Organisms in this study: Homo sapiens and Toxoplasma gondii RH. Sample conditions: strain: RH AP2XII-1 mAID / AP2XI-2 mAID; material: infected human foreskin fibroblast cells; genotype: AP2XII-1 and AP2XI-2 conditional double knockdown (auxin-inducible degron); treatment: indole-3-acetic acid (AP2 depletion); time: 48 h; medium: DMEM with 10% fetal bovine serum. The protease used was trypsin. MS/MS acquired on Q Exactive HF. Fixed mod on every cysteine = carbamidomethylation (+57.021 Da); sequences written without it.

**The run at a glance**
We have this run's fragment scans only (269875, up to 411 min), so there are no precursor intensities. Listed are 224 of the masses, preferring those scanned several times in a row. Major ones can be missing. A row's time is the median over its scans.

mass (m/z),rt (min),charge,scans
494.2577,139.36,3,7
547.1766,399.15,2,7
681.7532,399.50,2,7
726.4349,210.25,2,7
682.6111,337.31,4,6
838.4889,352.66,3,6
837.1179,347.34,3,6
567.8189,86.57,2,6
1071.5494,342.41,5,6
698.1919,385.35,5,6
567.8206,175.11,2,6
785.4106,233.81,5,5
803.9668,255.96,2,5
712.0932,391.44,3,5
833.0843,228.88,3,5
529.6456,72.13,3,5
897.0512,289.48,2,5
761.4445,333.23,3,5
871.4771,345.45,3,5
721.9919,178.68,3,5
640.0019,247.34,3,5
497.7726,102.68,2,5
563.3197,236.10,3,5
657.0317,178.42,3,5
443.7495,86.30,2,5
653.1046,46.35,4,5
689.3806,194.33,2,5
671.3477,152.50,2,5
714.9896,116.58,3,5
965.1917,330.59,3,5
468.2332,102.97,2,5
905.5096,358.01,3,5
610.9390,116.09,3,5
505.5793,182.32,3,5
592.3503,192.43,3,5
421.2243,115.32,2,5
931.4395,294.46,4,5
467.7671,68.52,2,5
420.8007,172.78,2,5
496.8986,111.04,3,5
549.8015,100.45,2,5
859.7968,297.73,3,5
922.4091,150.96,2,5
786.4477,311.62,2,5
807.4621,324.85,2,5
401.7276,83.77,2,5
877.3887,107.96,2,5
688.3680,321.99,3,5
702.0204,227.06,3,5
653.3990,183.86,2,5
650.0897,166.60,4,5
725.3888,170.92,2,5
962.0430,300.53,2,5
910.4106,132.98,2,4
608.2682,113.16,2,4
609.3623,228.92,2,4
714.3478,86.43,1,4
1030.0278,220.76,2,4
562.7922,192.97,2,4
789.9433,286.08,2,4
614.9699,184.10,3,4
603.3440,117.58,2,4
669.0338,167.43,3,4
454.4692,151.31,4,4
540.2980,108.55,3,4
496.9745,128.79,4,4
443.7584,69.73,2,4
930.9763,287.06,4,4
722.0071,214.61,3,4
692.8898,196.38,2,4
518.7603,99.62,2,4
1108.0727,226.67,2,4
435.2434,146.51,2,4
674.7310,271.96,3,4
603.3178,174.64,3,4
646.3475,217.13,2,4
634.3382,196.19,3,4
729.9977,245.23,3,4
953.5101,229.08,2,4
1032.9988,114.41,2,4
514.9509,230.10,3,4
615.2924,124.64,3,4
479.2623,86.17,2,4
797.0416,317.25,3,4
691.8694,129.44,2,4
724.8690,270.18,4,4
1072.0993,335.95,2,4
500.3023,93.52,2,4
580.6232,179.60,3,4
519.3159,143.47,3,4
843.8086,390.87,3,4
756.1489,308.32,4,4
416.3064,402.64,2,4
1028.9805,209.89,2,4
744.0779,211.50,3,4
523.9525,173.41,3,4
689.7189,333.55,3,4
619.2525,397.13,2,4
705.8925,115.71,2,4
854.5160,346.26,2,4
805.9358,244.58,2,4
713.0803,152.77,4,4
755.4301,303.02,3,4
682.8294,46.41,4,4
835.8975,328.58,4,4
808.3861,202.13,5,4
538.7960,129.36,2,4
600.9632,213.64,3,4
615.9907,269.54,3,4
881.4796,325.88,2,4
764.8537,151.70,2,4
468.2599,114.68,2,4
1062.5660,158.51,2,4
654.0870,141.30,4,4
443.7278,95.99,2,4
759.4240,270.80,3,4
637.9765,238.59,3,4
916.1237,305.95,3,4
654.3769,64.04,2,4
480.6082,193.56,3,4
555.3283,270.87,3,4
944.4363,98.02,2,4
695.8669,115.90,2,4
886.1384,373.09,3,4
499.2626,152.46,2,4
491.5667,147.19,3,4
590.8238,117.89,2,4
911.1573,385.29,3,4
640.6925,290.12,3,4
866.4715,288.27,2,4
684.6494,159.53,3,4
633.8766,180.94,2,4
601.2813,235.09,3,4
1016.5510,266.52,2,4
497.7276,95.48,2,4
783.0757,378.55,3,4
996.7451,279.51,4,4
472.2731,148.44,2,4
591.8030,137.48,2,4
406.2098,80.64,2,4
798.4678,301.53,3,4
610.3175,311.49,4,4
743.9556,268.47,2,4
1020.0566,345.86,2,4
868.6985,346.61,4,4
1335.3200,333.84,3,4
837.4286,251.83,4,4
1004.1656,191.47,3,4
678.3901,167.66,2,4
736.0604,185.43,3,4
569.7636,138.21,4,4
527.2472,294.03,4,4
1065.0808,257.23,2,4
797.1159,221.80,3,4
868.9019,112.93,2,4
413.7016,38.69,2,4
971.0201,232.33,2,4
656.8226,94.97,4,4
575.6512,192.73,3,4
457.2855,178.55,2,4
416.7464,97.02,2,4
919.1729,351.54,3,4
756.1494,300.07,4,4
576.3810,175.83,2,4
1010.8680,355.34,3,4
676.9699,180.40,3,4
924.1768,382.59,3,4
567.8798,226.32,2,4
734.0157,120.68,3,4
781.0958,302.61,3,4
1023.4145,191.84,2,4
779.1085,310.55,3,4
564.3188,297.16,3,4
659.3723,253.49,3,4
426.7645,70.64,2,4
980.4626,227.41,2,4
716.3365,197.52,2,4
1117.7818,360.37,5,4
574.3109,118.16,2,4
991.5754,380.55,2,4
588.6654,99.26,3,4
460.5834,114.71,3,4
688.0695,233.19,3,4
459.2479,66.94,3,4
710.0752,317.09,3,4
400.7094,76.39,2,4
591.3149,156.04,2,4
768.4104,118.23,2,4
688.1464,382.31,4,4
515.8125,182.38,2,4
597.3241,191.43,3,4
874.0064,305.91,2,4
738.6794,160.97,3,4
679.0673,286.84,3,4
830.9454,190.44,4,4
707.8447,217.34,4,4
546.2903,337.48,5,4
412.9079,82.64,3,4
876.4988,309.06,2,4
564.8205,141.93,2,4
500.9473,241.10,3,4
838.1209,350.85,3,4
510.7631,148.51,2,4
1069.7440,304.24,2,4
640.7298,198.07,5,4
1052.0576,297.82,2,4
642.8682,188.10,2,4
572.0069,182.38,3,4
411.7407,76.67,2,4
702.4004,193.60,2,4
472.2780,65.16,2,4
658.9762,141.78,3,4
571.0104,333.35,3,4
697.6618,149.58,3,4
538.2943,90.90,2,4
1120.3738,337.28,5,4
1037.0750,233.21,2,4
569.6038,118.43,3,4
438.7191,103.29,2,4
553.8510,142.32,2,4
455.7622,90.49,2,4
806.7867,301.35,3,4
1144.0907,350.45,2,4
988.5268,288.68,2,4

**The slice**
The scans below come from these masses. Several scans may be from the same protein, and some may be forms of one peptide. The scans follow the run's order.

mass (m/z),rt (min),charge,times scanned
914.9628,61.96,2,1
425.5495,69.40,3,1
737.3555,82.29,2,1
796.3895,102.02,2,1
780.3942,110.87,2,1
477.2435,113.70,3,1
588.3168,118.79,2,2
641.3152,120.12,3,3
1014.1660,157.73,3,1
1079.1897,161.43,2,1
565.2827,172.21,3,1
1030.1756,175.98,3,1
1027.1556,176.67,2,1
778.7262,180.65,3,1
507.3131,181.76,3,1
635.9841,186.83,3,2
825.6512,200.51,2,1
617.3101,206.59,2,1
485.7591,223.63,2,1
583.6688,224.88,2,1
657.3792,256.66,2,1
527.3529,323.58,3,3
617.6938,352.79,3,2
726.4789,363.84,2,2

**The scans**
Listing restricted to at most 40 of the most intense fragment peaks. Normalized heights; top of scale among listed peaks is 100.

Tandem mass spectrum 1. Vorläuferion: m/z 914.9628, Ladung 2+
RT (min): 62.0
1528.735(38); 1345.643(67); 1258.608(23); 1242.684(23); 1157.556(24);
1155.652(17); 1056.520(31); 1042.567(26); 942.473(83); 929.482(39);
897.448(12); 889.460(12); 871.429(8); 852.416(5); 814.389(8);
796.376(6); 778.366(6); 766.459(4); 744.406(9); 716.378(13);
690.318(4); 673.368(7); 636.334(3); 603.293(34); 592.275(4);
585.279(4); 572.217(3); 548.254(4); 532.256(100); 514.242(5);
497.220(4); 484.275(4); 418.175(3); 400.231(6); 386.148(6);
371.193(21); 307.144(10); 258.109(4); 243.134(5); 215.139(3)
Assignment: LEQISTTNPELAPQCK [secure]
Source protein: UMP-CMP kinase (TGVEG_257740, A0A125YI07, Toxoplasma gondii)
Peak labels: 215.139: a2, 243.134: b2, 258.109: internal-EQ, 307.144: y2, 371.193: b3, 386.148: internal-PQC, 418.175: y3-NH3, 484.275: b4, 514.242: y4-H2O, 532.256: y4, 603.293: y5, 636.334: internal-PELAPQ, 716.378: y6, 942.473: y8, 1056.520: y9, 1157.556: y10, 1258.608: y11, 1345.643: y12

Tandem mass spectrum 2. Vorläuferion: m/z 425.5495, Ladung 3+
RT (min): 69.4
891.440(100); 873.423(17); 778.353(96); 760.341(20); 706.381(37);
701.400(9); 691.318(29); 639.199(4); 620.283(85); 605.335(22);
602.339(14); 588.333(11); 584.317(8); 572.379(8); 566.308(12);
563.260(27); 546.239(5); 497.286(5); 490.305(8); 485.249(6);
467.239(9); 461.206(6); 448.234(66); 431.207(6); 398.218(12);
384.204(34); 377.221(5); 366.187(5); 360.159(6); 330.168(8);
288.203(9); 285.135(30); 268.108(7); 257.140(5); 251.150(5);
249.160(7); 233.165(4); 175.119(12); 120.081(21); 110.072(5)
Assignment: VFHISAGDCLR [secure]
Source protein: UMP-CMP kinase (TGVEG_257740, A0A125YI07, Toxoplasma gondii)
Peak labels: 110.072: immonium H, 120.081: immonium F, 175.119: y1, 251.150: internal-HI, 257.140: internal-FH-CO, 285.135: internal-FH, 288.203: y2, 384.204: b3, 398.218: internal-FHI, 431.207: y3-NH3, 448.234: y3, 485.249: internal-FHIS, 497.286: b4, 546.239: y4-NH3, 563.260: y4, 566.308: b5-H2O, 584.317: b5, 620.283: y5, 691.318: y6, 760.341: y7-H2O, 778.353: y7, 873.423: y8-H2O, 891.440: y8

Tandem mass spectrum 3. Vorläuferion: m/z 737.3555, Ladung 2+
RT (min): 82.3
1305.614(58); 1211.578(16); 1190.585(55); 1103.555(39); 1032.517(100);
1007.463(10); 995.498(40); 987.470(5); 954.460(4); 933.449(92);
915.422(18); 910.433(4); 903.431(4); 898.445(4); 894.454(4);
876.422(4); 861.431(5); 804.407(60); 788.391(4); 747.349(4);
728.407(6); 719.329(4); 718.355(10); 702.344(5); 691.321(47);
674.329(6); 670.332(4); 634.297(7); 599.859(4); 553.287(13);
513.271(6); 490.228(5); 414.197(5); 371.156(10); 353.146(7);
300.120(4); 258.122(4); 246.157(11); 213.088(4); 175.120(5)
Assignment: APDSAVELGCLDAR [secure]
Source protein: Membrane transporter PFB0275w (BN1205_002940, B6KHA7, Toxoplasma gondii)
Peak labels: 175.120: y1, 213.088: internal-PD, 246.157: y2, 300.120: internal-PDS, 353.146: b4-H2O, 371.156: b4, 634.297: y5, 691.321: y6, 804.407: y7, 933.449: y8, 1032.517: y9, 1103.555: y10, 1190.585: y11, 1305.614: y12

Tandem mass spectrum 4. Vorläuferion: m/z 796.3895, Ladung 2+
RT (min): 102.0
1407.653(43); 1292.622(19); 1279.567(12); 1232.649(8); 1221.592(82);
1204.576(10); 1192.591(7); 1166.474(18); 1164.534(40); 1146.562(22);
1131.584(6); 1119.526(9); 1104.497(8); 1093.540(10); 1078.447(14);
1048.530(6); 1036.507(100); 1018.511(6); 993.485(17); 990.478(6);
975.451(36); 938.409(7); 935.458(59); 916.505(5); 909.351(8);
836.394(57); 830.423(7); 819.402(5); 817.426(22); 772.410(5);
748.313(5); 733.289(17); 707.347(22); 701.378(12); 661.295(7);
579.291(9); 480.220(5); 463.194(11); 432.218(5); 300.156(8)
Assignment: AIDAGQTVEQVW[Dioxidation]SR [probable]
Source protein: UMP-CMP kinase (TGVEG_257740, A0A125YI07, Toxoplasma gondii)
Peak labels: 300.156: b3, 463.194: y3-NH3, 480.220: y3, 579.291: y4, 707.347: y5, 836.394: y6, 935.458: y7, 1036.507: y8, 1146.562: y9-H2O, 1221.592: y10, 1292.622: y11, 1407.653: y12

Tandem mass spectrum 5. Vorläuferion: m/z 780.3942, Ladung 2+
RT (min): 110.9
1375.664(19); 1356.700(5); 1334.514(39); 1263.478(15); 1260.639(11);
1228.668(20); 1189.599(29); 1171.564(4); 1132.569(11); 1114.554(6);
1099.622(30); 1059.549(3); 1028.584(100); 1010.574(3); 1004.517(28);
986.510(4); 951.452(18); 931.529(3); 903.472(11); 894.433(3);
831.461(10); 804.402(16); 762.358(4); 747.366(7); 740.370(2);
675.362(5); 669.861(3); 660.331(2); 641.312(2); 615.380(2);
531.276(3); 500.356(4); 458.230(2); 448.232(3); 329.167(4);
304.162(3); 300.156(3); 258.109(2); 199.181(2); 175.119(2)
Against scan 4, the neutral mass is about 31.99 Da lighter. Shared peaks include that scan's b3. Moved by the same mass: that scan's y3 to 448.232, y5 to 675.362, y6 to 804.402, y7 to 903.472, y8 to 1004.517.
Assignment: AIDAGQTVEQVWSR [secure]
Source protein: UMP-CMP kinase (TGVEG_257740, A0A125YI07, Toxoplasma gondii)
Peak labels: 175.119: y1, 300.156: b3, 448.232: y3, 458.230: internal-QTVE, 675.362: y5, 804.402: y6, 903.472: y7, 986.510: y8-H2O, 1004.517: y8, 1132.569: y9, 1189.599: y10, 1260.639: y11, 1375.664: y12

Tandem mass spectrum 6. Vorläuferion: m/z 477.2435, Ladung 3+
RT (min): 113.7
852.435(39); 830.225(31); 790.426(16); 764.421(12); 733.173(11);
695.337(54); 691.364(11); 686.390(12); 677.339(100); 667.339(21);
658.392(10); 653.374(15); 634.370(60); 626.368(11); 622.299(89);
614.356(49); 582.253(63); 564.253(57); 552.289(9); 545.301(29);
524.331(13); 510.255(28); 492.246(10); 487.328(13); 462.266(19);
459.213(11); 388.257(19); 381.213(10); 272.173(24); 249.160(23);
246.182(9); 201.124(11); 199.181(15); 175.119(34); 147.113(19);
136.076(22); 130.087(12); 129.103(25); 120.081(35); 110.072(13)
Assignment: HTDIDLLCSSLR [probable]
Source protein: mannose-6-phosphate isomerase (TGVEG_260140, V4ZDR4, Toxoplasma gondii)
Peak labels: 110.072: immonium H, 175.119: y1, 462.266: y4, 582.253: b5, 622.299: y5, 667.339: a6, 695.337: b6

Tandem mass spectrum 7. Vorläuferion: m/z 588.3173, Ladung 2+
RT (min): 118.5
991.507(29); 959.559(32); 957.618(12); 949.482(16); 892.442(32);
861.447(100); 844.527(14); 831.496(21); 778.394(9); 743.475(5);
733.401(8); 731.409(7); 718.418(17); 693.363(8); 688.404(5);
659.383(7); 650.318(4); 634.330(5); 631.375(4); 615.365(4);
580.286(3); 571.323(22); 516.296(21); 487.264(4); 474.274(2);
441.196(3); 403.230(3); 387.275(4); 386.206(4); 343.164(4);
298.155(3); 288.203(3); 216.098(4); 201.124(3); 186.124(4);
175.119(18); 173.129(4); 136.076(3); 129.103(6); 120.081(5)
Assignment: KWPAIFEER [probable]
Source protein: PWI domain-containing protein (BN1205_095260, A0A125YVB5, Toxoplasma gondii)
Peak labels: 120.081: immonium F, 175.119: y1, 298.155: b2-NH3, 693.363: y5, 861.447: y7

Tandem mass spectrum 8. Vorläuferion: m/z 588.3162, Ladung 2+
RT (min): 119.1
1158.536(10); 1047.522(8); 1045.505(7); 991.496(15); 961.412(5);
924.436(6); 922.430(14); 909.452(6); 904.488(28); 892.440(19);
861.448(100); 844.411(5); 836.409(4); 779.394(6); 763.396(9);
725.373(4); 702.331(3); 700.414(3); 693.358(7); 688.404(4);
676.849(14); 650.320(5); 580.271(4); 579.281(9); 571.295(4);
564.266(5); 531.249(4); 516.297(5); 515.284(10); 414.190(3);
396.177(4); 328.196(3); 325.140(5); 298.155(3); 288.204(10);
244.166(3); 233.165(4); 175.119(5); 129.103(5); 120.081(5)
Same precursor as scan 7. The peaks in common include that scan's y1, y5 and y7.
Assignment: KWPAIFEER [secure]
Source protein: PWI domain-containing protein (BN1205_095260, A0A125YVB5, Toxoplasma gondii)
Peak labels: 120.081: immonium F, 175.119: y1, 298.155: b2-NH3, 580.271: y4, 693.358: y5, 861.448: y7, 1047.522: y8

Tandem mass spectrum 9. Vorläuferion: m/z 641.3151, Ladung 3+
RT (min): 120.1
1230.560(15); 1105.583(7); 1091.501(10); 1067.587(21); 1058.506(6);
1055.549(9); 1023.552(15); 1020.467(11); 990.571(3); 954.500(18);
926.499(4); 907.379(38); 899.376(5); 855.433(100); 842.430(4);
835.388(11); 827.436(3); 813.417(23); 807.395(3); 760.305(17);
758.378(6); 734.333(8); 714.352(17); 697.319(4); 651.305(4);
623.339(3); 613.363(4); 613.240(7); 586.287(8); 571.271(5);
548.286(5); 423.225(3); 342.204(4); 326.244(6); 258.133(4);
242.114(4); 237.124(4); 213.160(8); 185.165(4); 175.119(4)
Assignment: TYKEETM[Oxidation]PIVQYFEK [secure]
Source protein: UMP-CMP kinase (TGVEG_257740, A0A125YI07, Toxoplasma gondii)
Peak labels: 237.124: a2, 423.225: y3, 586.287: y4, 651.305: b5, 697.319: y5-NH3, 714.352: y5, 734.333: b6-H2O, 813.417: y6, 835.388: b7-CH4SO, 899.376: b7, 926.499: y7, 1023.552: y8, 1091.501: b9-H2O

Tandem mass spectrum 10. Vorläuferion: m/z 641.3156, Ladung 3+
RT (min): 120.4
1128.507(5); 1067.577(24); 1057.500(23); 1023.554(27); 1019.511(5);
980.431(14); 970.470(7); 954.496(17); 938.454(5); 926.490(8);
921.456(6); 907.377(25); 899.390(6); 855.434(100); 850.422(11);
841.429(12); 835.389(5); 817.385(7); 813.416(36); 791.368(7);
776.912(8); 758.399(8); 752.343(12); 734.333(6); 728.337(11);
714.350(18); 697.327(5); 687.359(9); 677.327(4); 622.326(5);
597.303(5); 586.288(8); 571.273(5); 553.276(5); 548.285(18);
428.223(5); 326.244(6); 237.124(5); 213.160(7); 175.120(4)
The same precursor as scan 9 and at about the same time. Shared peaks include scan 9's b7, y4, y5, y6, y7 and y8.
Assignment: TYKEETM[Oxidation]PIVQYFEK [probable]
Source protein: UMP-CMP kinase (TGVEG_257740, A0A125YI07, Toxoplasma gondii)
Peak labels: 237.124: a2, 553.276: y13^3, 586.288: y4, 697.327: y5-NH3, 714.350: y5, 734.333: b6-H2O, 752.343: b6, 813.416: y6, 835.389: b7-CH4SO, 899.390: b7, 926.490: y7, 1023.554: y8

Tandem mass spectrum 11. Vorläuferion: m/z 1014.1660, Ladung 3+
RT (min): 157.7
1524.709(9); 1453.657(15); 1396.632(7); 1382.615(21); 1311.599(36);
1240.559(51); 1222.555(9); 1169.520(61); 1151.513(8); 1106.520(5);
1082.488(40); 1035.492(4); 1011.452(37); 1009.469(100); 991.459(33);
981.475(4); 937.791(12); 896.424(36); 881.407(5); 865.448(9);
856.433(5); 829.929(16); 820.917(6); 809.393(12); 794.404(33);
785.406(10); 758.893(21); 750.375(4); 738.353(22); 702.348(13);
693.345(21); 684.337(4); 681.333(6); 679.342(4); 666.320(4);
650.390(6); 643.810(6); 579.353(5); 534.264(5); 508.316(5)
Assignment: DIATGHAQSQPPTVLAAAAASADSAGFSSAGGR [secure]
Source protein: PWI domain-containing protein (BN1205_095260, A0A125YVB5, Toxoplasma gondii)
Peak labels: 508.316: internal-PPTVL, 534.264: y6, 579.353: internal-PPTVLA, 643.810: b13-H2O^2, 666.320: b7, 681.333: y7, 693.345: b14-H2O^2, 702.348: b14^2, 738.353: y8, 750.375: b15-NH3^2, 758.893: b15^2, 785.406: b16-H2O^2, 794.404: b16^2, 809.393: y9, 820.917: b17-H2O^2, 829.929: b17^2, 856.433: b18-H2O^2, 865.448: b18^2, 881.407: b9, 896.424: y10, 981.475: a10, 991.459: b10-H2O, 1009.469: b10, 1011.452: y11, 1082.488: y12, 1106.520: b11, 1151.513: y13-H2O, 1169.520: y13, 1222.555: y14-H2O, 1240.559: y14, 1311.599: y15, 1382.615: y16, 1453.657: y17, 1524.709: y18

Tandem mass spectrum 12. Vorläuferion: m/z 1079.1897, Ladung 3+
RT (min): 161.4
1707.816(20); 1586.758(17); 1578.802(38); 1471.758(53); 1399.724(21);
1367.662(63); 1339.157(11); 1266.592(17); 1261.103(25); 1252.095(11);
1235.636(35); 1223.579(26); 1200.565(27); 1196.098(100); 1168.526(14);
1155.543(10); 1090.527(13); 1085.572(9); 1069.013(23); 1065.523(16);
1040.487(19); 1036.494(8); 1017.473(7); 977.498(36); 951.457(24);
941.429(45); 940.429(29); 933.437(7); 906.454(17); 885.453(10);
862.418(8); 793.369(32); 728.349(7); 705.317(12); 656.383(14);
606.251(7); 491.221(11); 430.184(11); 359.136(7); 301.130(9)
Assignment: GWDAAGGVEPVITVPQGFHDAEDNDEPVRR with an M+2 precursor [uncertain]
Source protein: PWI domain-containing protein (BN1205_095260, A0A125YVB5, Toxoplasma gondii), if the peptide is right
Peak labels: 359.136: b3, 656.383: y5, 885.453: y7, 940.429: b10, 941.429: y16^2, 951.457: b19-NH3^2, 1017.473: b20^2, 1196.098: y21^2, 1200.565: y10, 1252.095: y22-NH3^2

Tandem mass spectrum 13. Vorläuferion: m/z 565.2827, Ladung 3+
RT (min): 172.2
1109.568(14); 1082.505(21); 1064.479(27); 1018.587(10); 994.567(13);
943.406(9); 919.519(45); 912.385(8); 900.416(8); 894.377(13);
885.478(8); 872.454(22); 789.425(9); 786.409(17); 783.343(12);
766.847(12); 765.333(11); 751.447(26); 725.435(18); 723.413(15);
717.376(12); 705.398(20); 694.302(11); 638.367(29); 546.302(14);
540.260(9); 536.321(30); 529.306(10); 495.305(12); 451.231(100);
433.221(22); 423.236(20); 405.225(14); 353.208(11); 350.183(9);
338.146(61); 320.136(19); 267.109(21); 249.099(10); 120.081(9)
Assignment: NQDNLDGWLSFTKR [uncertain]
Source protein: UMP-CMP kinase (TGVEG_257740, A0A125YI07, Toxoplasma gondii), if the peptide is right
Peak labels: 120.081: immonium F, 638.367: y5, 717.376: y12-H2O^2, 751.447: y6, 919.519: y7-H2O, 943.406: b8, 1109.568: y9

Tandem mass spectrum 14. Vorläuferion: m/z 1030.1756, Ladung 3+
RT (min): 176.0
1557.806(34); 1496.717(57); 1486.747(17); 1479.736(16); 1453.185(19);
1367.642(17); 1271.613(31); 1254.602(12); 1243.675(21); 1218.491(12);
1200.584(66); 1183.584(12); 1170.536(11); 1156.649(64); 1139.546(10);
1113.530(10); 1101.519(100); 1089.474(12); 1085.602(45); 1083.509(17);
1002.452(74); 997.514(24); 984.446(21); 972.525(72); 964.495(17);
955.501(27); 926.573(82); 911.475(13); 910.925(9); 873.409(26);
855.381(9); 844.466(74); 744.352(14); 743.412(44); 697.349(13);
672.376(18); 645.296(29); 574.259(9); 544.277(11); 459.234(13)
Assignment: LQTSGDLPSGTSLSDSEQEALQTANNVAVR [uncertain]
Source protein: mannose-6-phosphate isomerase (TGVEG_260140, V4ZDR4, Toxoplasma gondii), if the peptide is right
Peak labels: 672.376: y6, 697.349: b7-H2O, 743.412: y7, 844.466: y8, 955.501: y9-NH3, 972.525: y9, 1085.602: y10, 1156.649: y11

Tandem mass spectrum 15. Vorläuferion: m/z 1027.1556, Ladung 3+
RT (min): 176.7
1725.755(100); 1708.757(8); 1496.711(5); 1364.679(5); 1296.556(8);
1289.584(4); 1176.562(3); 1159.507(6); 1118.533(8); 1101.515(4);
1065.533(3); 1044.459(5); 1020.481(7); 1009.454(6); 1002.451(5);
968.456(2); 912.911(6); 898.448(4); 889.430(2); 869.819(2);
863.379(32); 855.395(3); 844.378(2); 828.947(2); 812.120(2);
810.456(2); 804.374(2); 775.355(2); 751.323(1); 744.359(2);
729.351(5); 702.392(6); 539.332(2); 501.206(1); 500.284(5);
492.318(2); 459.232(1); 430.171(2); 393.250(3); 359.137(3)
Assignment: GWDAAGGVEPVITVPQGFHDAEDNDEPVR with an M+2 precursor [probable]
Source protein: PWI domain-containing protein (BN1205_095260, A0A125YVB5, Toxoplasma gondii)
Peak labels: 359.137: b3, 430.171: b4, 500.284: y4, 501.206: b5, 729.351: y6, 844.378: y7, 863.379: y15^2, 912.911: y16^2, 1020.481: precursor-H2O^3, 1044.459: y9, 1159.507: y10, 1289.584: b25^2, 1296.556: y11, 1725.755: y15

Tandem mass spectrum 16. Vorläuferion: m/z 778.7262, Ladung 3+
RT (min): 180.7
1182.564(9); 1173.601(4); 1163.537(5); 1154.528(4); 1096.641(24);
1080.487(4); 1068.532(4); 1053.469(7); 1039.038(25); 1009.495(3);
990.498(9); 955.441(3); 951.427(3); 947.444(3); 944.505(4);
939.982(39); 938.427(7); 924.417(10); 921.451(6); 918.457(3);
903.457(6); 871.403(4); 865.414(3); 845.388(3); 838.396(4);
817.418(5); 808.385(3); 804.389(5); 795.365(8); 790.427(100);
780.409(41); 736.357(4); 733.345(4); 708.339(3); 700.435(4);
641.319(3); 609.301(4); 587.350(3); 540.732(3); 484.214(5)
Assignment: GAEPTPSDPRDDPAEVLLAVER [probable]
Source protein: Uncharacterized protein (BN1205_100340, B6K9H8, Toxoplasma gondii)
Peak labels: 484.214: internal-DPRD, 587.350: y5, 700.435: y6, 790.427: y14^2, 865.414: b17-H2O^2, 939.982: y17^2, 990.498: y18^2, 1039.038: y19^2, 1096.641: y10

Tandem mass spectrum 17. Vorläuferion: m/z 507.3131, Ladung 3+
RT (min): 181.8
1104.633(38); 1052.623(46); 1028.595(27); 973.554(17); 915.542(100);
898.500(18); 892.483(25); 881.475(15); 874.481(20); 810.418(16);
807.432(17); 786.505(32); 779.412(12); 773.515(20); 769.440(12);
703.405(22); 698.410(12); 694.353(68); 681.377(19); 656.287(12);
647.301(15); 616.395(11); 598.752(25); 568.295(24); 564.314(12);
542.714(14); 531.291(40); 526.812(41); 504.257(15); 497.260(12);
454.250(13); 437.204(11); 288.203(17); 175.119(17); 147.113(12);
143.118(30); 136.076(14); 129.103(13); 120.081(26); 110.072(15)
Assignment: GIALLHEGLGTVLVK [probable]
Source protein: Uncharacterized protein (BN1205_100340, B6K9H8, Toxoplasma gondii)
Peak labels: 110.072: immonium H, 129.103: y1-H2O, 143.118: a2, 147.113: y1, 526.812: y10^2, 616.395: y6, 786.505: y8, 915.542: y9, 1052.623: y10

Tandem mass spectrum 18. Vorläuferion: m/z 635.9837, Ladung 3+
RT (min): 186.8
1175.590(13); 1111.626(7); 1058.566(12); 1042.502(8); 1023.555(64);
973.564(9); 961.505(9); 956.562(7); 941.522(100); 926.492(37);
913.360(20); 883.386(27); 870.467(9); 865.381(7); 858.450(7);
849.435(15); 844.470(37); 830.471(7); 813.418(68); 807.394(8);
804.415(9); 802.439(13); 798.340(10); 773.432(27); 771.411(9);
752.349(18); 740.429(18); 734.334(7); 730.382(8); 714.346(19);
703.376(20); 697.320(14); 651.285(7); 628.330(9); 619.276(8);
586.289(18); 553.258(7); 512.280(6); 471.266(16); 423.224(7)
Against scan 9, this peptide measures about 15.99 Da lighter. Shared peaks include scan 9's y3, y4, y5, y6, y7 and y8. Moved by the same mass: scan 9's b7 to 883.386.
Assignment: TYKEETMPIVQYFEK [secure]
Source protein: UMP-CMP kinase (TGVEG_257740, A0A125YI07, Toxoplasma gondii)
Peak labels: 423.224: y3, 512.280: y8^2, 586.289: y4, 628.330: y10^2, 697.320: y5-NH3, 714.346: y5, 734.334: b6-H2O, 752.349: b6, 813.418: y6, 865.381: b7-H2O, 883.386: b7, 926.492: y7, 1023.555: y8

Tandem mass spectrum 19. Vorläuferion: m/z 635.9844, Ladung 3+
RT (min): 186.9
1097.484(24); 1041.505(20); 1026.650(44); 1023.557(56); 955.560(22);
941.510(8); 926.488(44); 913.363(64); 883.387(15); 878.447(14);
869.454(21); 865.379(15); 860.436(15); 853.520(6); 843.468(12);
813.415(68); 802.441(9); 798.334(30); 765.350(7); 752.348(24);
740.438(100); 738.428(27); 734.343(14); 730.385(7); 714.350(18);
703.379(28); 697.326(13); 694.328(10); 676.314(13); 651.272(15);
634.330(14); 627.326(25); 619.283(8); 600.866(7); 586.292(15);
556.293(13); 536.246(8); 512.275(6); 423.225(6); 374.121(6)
Same precursor as scan 18 and at about the same time. Recurring here: scan 18's b7, y3, y4, y5, y6, y7, y8 and y8^2.
Assignment: TYKEETMPIVQYFEK [secure]
Source protein: UMP-CMP kinase (TGVEG_257740, A0A125YI07, Toxoplasma gondii)
Peak labels: 423.225: y3, 512.275: y8^2, 586.292: y4, 697.326: y5-NH3, 714.350: y5, 734.343: b6-H2O, 752.348: b6, 813.415: y6, 865.379: b7-H2O, 883.387: b7, 926.488: y7, 1023.557: y8

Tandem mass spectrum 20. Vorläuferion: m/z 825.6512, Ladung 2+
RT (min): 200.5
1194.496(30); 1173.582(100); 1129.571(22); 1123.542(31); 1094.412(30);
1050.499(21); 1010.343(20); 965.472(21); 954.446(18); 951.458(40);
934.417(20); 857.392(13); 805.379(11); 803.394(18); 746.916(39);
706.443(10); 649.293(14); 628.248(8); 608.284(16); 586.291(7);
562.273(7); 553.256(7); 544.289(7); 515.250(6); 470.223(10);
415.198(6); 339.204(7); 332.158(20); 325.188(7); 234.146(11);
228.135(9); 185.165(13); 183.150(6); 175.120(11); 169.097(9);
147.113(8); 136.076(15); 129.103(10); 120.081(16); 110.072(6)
Assignment: unidentified

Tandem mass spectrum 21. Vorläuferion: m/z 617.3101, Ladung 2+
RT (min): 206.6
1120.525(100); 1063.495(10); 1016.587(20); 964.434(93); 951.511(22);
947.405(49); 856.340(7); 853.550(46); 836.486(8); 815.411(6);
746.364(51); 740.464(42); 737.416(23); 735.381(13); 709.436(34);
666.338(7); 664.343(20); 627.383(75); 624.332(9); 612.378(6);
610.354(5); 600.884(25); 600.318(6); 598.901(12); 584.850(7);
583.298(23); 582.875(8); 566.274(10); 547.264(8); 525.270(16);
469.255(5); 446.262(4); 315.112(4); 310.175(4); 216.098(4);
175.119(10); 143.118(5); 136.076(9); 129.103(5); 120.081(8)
Assignment: LGVW[Dioxidation]YNFFR [probable]
Source protein: Peroxiredoxin-like 2A (PRXL2A, Q9BRX8, Homo sapiens)
Peak labels: 120.081: immonium F, 136.076: immonium Y, 143.118: a2, 175.119: y1, 469.255: y3, 566.274: y4-NH3, 583.298: y4, 746.364: y5, 947.405: y6-NH3, 964.434: y6, 1063.495: y7, 1120.525: y8

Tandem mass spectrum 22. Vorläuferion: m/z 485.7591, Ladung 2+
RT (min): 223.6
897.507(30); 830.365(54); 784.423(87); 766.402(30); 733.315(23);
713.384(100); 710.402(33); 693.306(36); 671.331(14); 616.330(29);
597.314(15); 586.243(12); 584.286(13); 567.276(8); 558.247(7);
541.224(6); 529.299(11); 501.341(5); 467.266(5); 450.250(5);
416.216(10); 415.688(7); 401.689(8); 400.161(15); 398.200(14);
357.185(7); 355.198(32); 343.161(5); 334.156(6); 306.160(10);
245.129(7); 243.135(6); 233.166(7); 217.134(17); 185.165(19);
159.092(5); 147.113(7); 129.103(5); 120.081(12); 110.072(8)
Assignment: LSGPWSRPA [outside chance]
Source protein: Alpha-aminoadipic semialdehyde dehydrogenase (ALDH7A1, P49419, Homo sapiens), if the peptide is right
Peak labels: 159.092: immonium W, 355.198: b4, 616.330: y5, 713.384: y6, 784.423: b7

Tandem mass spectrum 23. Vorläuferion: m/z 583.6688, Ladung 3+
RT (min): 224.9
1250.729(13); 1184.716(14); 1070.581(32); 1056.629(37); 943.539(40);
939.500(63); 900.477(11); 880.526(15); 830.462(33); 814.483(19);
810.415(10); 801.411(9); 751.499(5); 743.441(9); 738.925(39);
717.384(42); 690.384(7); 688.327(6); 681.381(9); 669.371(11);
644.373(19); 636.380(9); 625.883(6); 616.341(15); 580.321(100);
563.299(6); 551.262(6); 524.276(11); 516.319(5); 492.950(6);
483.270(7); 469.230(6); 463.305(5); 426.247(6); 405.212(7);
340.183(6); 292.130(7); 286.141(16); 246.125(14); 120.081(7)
Assignment: LLGGAPGLGLVLHCPFK [probable]
Source protein: mannose-6-phosphate isomerase (TGVEG_260140, V4ZDR4, Toxoplasma gondii)
Peak labels: 120.081: immonium F, 551.262: y4, 669.371: y12^2, 688.327: y5, 801.411: y6, 900.477: y7, 1070.581: y9
Further peaks fit a co-eluting peptide: LGDIYQLLLHPGPPGR [z=3] - 286.141: b3, 426.247: y4, 483.270: y5, 580.321: y6, 717.384: y7, 830.462: y8, 1056.629: y10

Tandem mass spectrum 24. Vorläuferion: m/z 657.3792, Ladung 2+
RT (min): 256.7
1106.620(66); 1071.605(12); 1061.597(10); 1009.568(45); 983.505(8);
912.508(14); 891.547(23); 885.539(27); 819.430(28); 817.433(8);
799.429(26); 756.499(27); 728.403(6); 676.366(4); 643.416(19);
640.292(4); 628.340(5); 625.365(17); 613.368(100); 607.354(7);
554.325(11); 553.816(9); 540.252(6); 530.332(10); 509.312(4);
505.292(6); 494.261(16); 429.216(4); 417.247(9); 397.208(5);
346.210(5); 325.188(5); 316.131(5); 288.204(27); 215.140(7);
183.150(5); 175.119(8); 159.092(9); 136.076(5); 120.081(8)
Assignment: ELWELLLAAQK [secure]
Source protein: PWI domain-containing protein (BN1205_095260, A0A125YVB5, Toxoplasma gondii)
Peak labels: 159.092: immonium W, 215.140: a2, 346.210: y3, 417.247: y4, 429.216: b3, 530.332: y5, 540.252: b4-H2O, 643.416: y6, 756.499: y7, 885.539: y8
Further peaks fit a co-eluting peptide: LGQLAAALQPPLADPLDLR [z=3] - 175.119: y1, 288.204: y2, 613.368: y5, 625.365: b7, 799.429: y7, 1009.568: y9, 1106.620: y10

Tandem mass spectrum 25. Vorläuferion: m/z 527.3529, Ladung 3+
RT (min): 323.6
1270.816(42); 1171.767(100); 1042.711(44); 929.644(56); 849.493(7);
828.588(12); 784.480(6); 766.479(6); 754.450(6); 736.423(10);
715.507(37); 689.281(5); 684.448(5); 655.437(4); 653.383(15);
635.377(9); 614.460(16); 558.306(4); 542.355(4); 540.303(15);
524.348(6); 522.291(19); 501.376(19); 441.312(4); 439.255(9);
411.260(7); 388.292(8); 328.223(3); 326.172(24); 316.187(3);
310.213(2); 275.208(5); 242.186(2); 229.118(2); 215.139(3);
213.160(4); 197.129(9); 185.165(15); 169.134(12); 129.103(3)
Assignment: IVPVEITLTLLLKK [secure]
Source protein: UMP-CMP kinase (TGVEG_257740, A0A125YI07, Toxoplasma gondii)
Peak labels: 129.103: y1-H2O, 169.134: internal-VP-CO, 185.165: a2, 197.129: internal-VP, 213.160: b2, 215.139: internal-IT, 229.118: internal-VE, 242.186: internal-LK, 275.208: y2, 310.213: b3, 316.187: internal-TLT, 326.172: internal-PVE, 328.223: internal-ITL, 388.292: y3, 439.255: internal-PVEI, 501.376: y4, 540.303: internal-PVEIT, 614.460: y5, 653.383: internal-PVEITL, 684.448: y12^2, 715.507: y6, 828.588: y7, 929.644: y8, 1171.767: y10

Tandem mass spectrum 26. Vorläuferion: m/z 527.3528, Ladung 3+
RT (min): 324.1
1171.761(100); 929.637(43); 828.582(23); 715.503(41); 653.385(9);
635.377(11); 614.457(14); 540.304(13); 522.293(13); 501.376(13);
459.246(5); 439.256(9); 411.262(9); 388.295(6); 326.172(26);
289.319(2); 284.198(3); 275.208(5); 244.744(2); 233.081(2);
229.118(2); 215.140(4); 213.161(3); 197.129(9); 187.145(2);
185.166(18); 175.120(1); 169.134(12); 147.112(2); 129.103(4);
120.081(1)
The same precursor as scan 25. Shared peaks include that scan's y2, y3, y4, y5, y6, y7, y8 and y10.
Assignment: IVPVEITLTLLLKK [secure]
Source protein: UMP-CMP kinase (TGVEG_257740, A0A125YI07, Toxoplasma gondii)
Peak labels: 129.103: y1-H2O, 147.112: y1, 169.134: internal-VP-CO, 185.166: a2, 187.145: internal-IT-CO, 197.129: internal-VP, 213.161: b2, 215.140: internal-IT, 229.118: internal-VE, 275.208: y2, 326.172: internal-PVE, 388.295: y3, 439.256: internal-PVEI, 501.376: y4, 540.304: internal-PVEIT, 614.457: y5, 653.385: internal-PVEITL, 715.503: y6, 828.582: y7, 929.637: y8, 1171.761: y10

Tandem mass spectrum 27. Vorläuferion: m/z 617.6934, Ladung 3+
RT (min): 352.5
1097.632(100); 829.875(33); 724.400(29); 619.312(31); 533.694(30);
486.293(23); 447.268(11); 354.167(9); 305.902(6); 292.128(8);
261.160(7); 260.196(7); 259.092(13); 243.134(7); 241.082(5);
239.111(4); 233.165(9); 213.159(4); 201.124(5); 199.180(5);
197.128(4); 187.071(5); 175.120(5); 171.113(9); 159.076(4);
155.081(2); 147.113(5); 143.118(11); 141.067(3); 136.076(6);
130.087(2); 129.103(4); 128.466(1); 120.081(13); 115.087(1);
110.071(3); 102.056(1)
Assignment: AVEEIVLFILHTPELK [probable]
Source protein: mannose-6-phosphate isomerase (TGVEG_260140, V4ZDR4, Toxoplasma gondii)
Peak labels: 102.056: immonium E, 110.071: immonium H, 120.081: immonium F, 129.103: y1-H2O, 130.087: y1-NH3, 143.118: a2, 147.113: y1, 171.113: b2, 213.159: internal-IV, 233.165: internal-LF-CO, 241.082: internal-EE-H2O, 243.134: internal-EI, 259.092: internal-EE, 260.196: y2, 261.160: internal-LF, 486.293: y4, 724.400: y6, 1097.632: y9

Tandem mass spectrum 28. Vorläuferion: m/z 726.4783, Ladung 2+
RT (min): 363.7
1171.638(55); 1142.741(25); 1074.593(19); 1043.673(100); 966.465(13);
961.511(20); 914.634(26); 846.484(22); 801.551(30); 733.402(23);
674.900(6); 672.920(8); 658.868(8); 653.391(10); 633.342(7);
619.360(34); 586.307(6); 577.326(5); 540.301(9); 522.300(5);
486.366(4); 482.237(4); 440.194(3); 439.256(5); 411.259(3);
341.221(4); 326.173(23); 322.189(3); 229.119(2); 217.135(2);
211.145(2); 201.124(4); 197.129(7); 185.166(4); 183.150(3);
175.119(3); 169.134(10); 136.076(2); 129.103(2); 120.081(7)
Relative to scan 26, this peptide measures about 128.09 Da lighter. Moved by the same mass: scan 26's y5 to 486.366 (y4 here), y8 to 801.551 (y7 here), y10 to 1043.673 (y9 here).
Assignment: IVPVEITLTLLLK [probable]
Source protein: UMP-CMP kinase (TGVEG_257740, A0A125YI07, Toxoplasma gondii)
Peak labels: 129.103: y1-H2O, 185.166: a2, 326.173: internal-PVE, 439.256: internal-PVEI, 486.366: y4, 540.301: internal-PVEIT, 653.391: internal-PVEITL, 801.551: y7, 914.634: y8, 1043.673: y9, 1142.741: y10

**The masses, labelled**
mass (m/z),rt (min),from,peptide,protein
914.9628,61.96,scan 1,LEQISTTNPELAPQCK,UMP-CMP kinase (A0A125YI07)
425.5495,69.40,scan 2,VFHISAGDCLR,UMP-CMP kinase (A0A125YI07)
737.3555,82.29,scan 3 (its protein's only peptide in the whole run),APDSAVELGCLDAR,Membrane transporter PFB0275w (B6KHA7) (rests on one peptide)
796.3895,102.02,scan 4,AIDAGQTVEQVW[Dioxidation]SR,UMP-CMP kinase (A0A125YI07)
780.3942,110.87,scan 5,AIDAGQTVEQVWSR,UMP-CMP kinase (A0A125YI07)
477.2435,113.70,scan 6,HTDIDLLCSSLR,mannose-6-phosphate isomerase (V4ZDR4)
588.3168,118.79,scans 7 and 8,KWPAIFEER,PWI domain-containing protein (A0A125YVB5)
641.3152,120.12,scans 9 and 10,TYKEETM[Oxidation]PIVQYFEK,UMP-CMP kinase (A0A125YI07)
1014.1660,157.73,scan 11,DIATGHAQSQPPTVLAAAAASADSAGFSSAGGR,PWI domain-containing protein (A0A125YVB5)
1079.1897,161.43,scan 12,GWDAAGGVEPVITVPQGFHDAEDNDEPVRR with an M+2 precursor (uncertain),"PWI domain-containing protein (A0A125YVB5), if the peptide is right"
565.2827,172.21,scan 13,NQDNLDGWLSFTKR (uncertain),"UMP-CMP kinase (A0A125YI07), if the peptide is right"
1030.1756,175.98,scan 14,LQTSGDLPSGTSLSDSEQEALQTANNVAVR (uncertain),"mannose-6-phosphate isomerase (V4ZDR4), if the peptide is right"
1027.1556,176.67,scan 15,GWDAAGGVEPVITVPQGFHDAEDNDEPVR with an M+2 precursor,PWI domain-containing protein (A0A125YVB5)
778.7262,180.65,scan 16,GAEPTPSDPRDDPAEVLLAVER,Uncharacterized protein (B6K9H8)
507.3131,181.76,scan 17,GIALLHEGLGTVLVK,Uncharacterized protein (B6K9H8)
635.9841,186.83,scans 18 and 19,TYKEETMPIVQYFEK,UMP-CMP kinase (A0A125YI07)
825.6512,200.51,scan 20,unknown,-
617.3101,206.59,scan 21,LGVW[Dioxidation]YNFFR,PRXL2A
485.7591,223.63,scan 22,LSGPWSRPA (only a guess),"ALDH7A1, if the peptide is right"
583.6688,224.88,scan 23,LLGGAPGLGLVLHCPFK,mannose-6-phosphate isomerase (V4ZDR4)
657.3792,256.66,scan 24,ELWELLLAAQK,PWI domain-containing protein (A0A125YVB5)
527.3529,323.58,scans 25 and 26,IVPVEITLTLLLKK,UMP-CMP kinase (A0A125YI07)
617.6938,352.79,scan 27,AVEEIVLFILHTPELK,mannose-6-phosphate isomerase (V4ZDR4)
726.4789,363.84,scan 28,IVPVEITLTLLLK,UMP-CMP kinase (A0A125YI07)

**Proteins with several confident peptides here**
- Scans 1, 2, 4, 5, 9, 10, 18, 19, 25, 26 and 28: 6 peptides of UMP-CMP kinase (TGVEG_257740, A0A125YI07, Toxoplasma gondii). These scans cover residues 246-256, 279-292, 330-345, 421-435 and 441-454 of its 462 residues. Scan 13 may belong here too.
- Scans 6, 23 and 27: 3 peptides of mannose-6-phosphate isomerase (TGVEG_260140, V4ZDR4, Toxoplasma gondii). These scans cover residues 359-374, 566-577 and 645-661 of its 756 residues. Scan 14 may belong here too.
- Scans 7, 8, 11, 15 and 24: 4 peptides of PWI domain-containing protein (BN1205_095260, A0A125YVB5, Toxoplasma gondii). These scans cover residues 31-39, 117-127, 176-208 and 211-239 of its 315 residues. Scan 12 may belong here too.
- Scans 16 and 17: 2 peptides of Uncharacterized protein (BN1205_100340, B6K9H8, Toxoplasma gondii). These scans cover residues 336-357 and 412-426 of its 628 residues.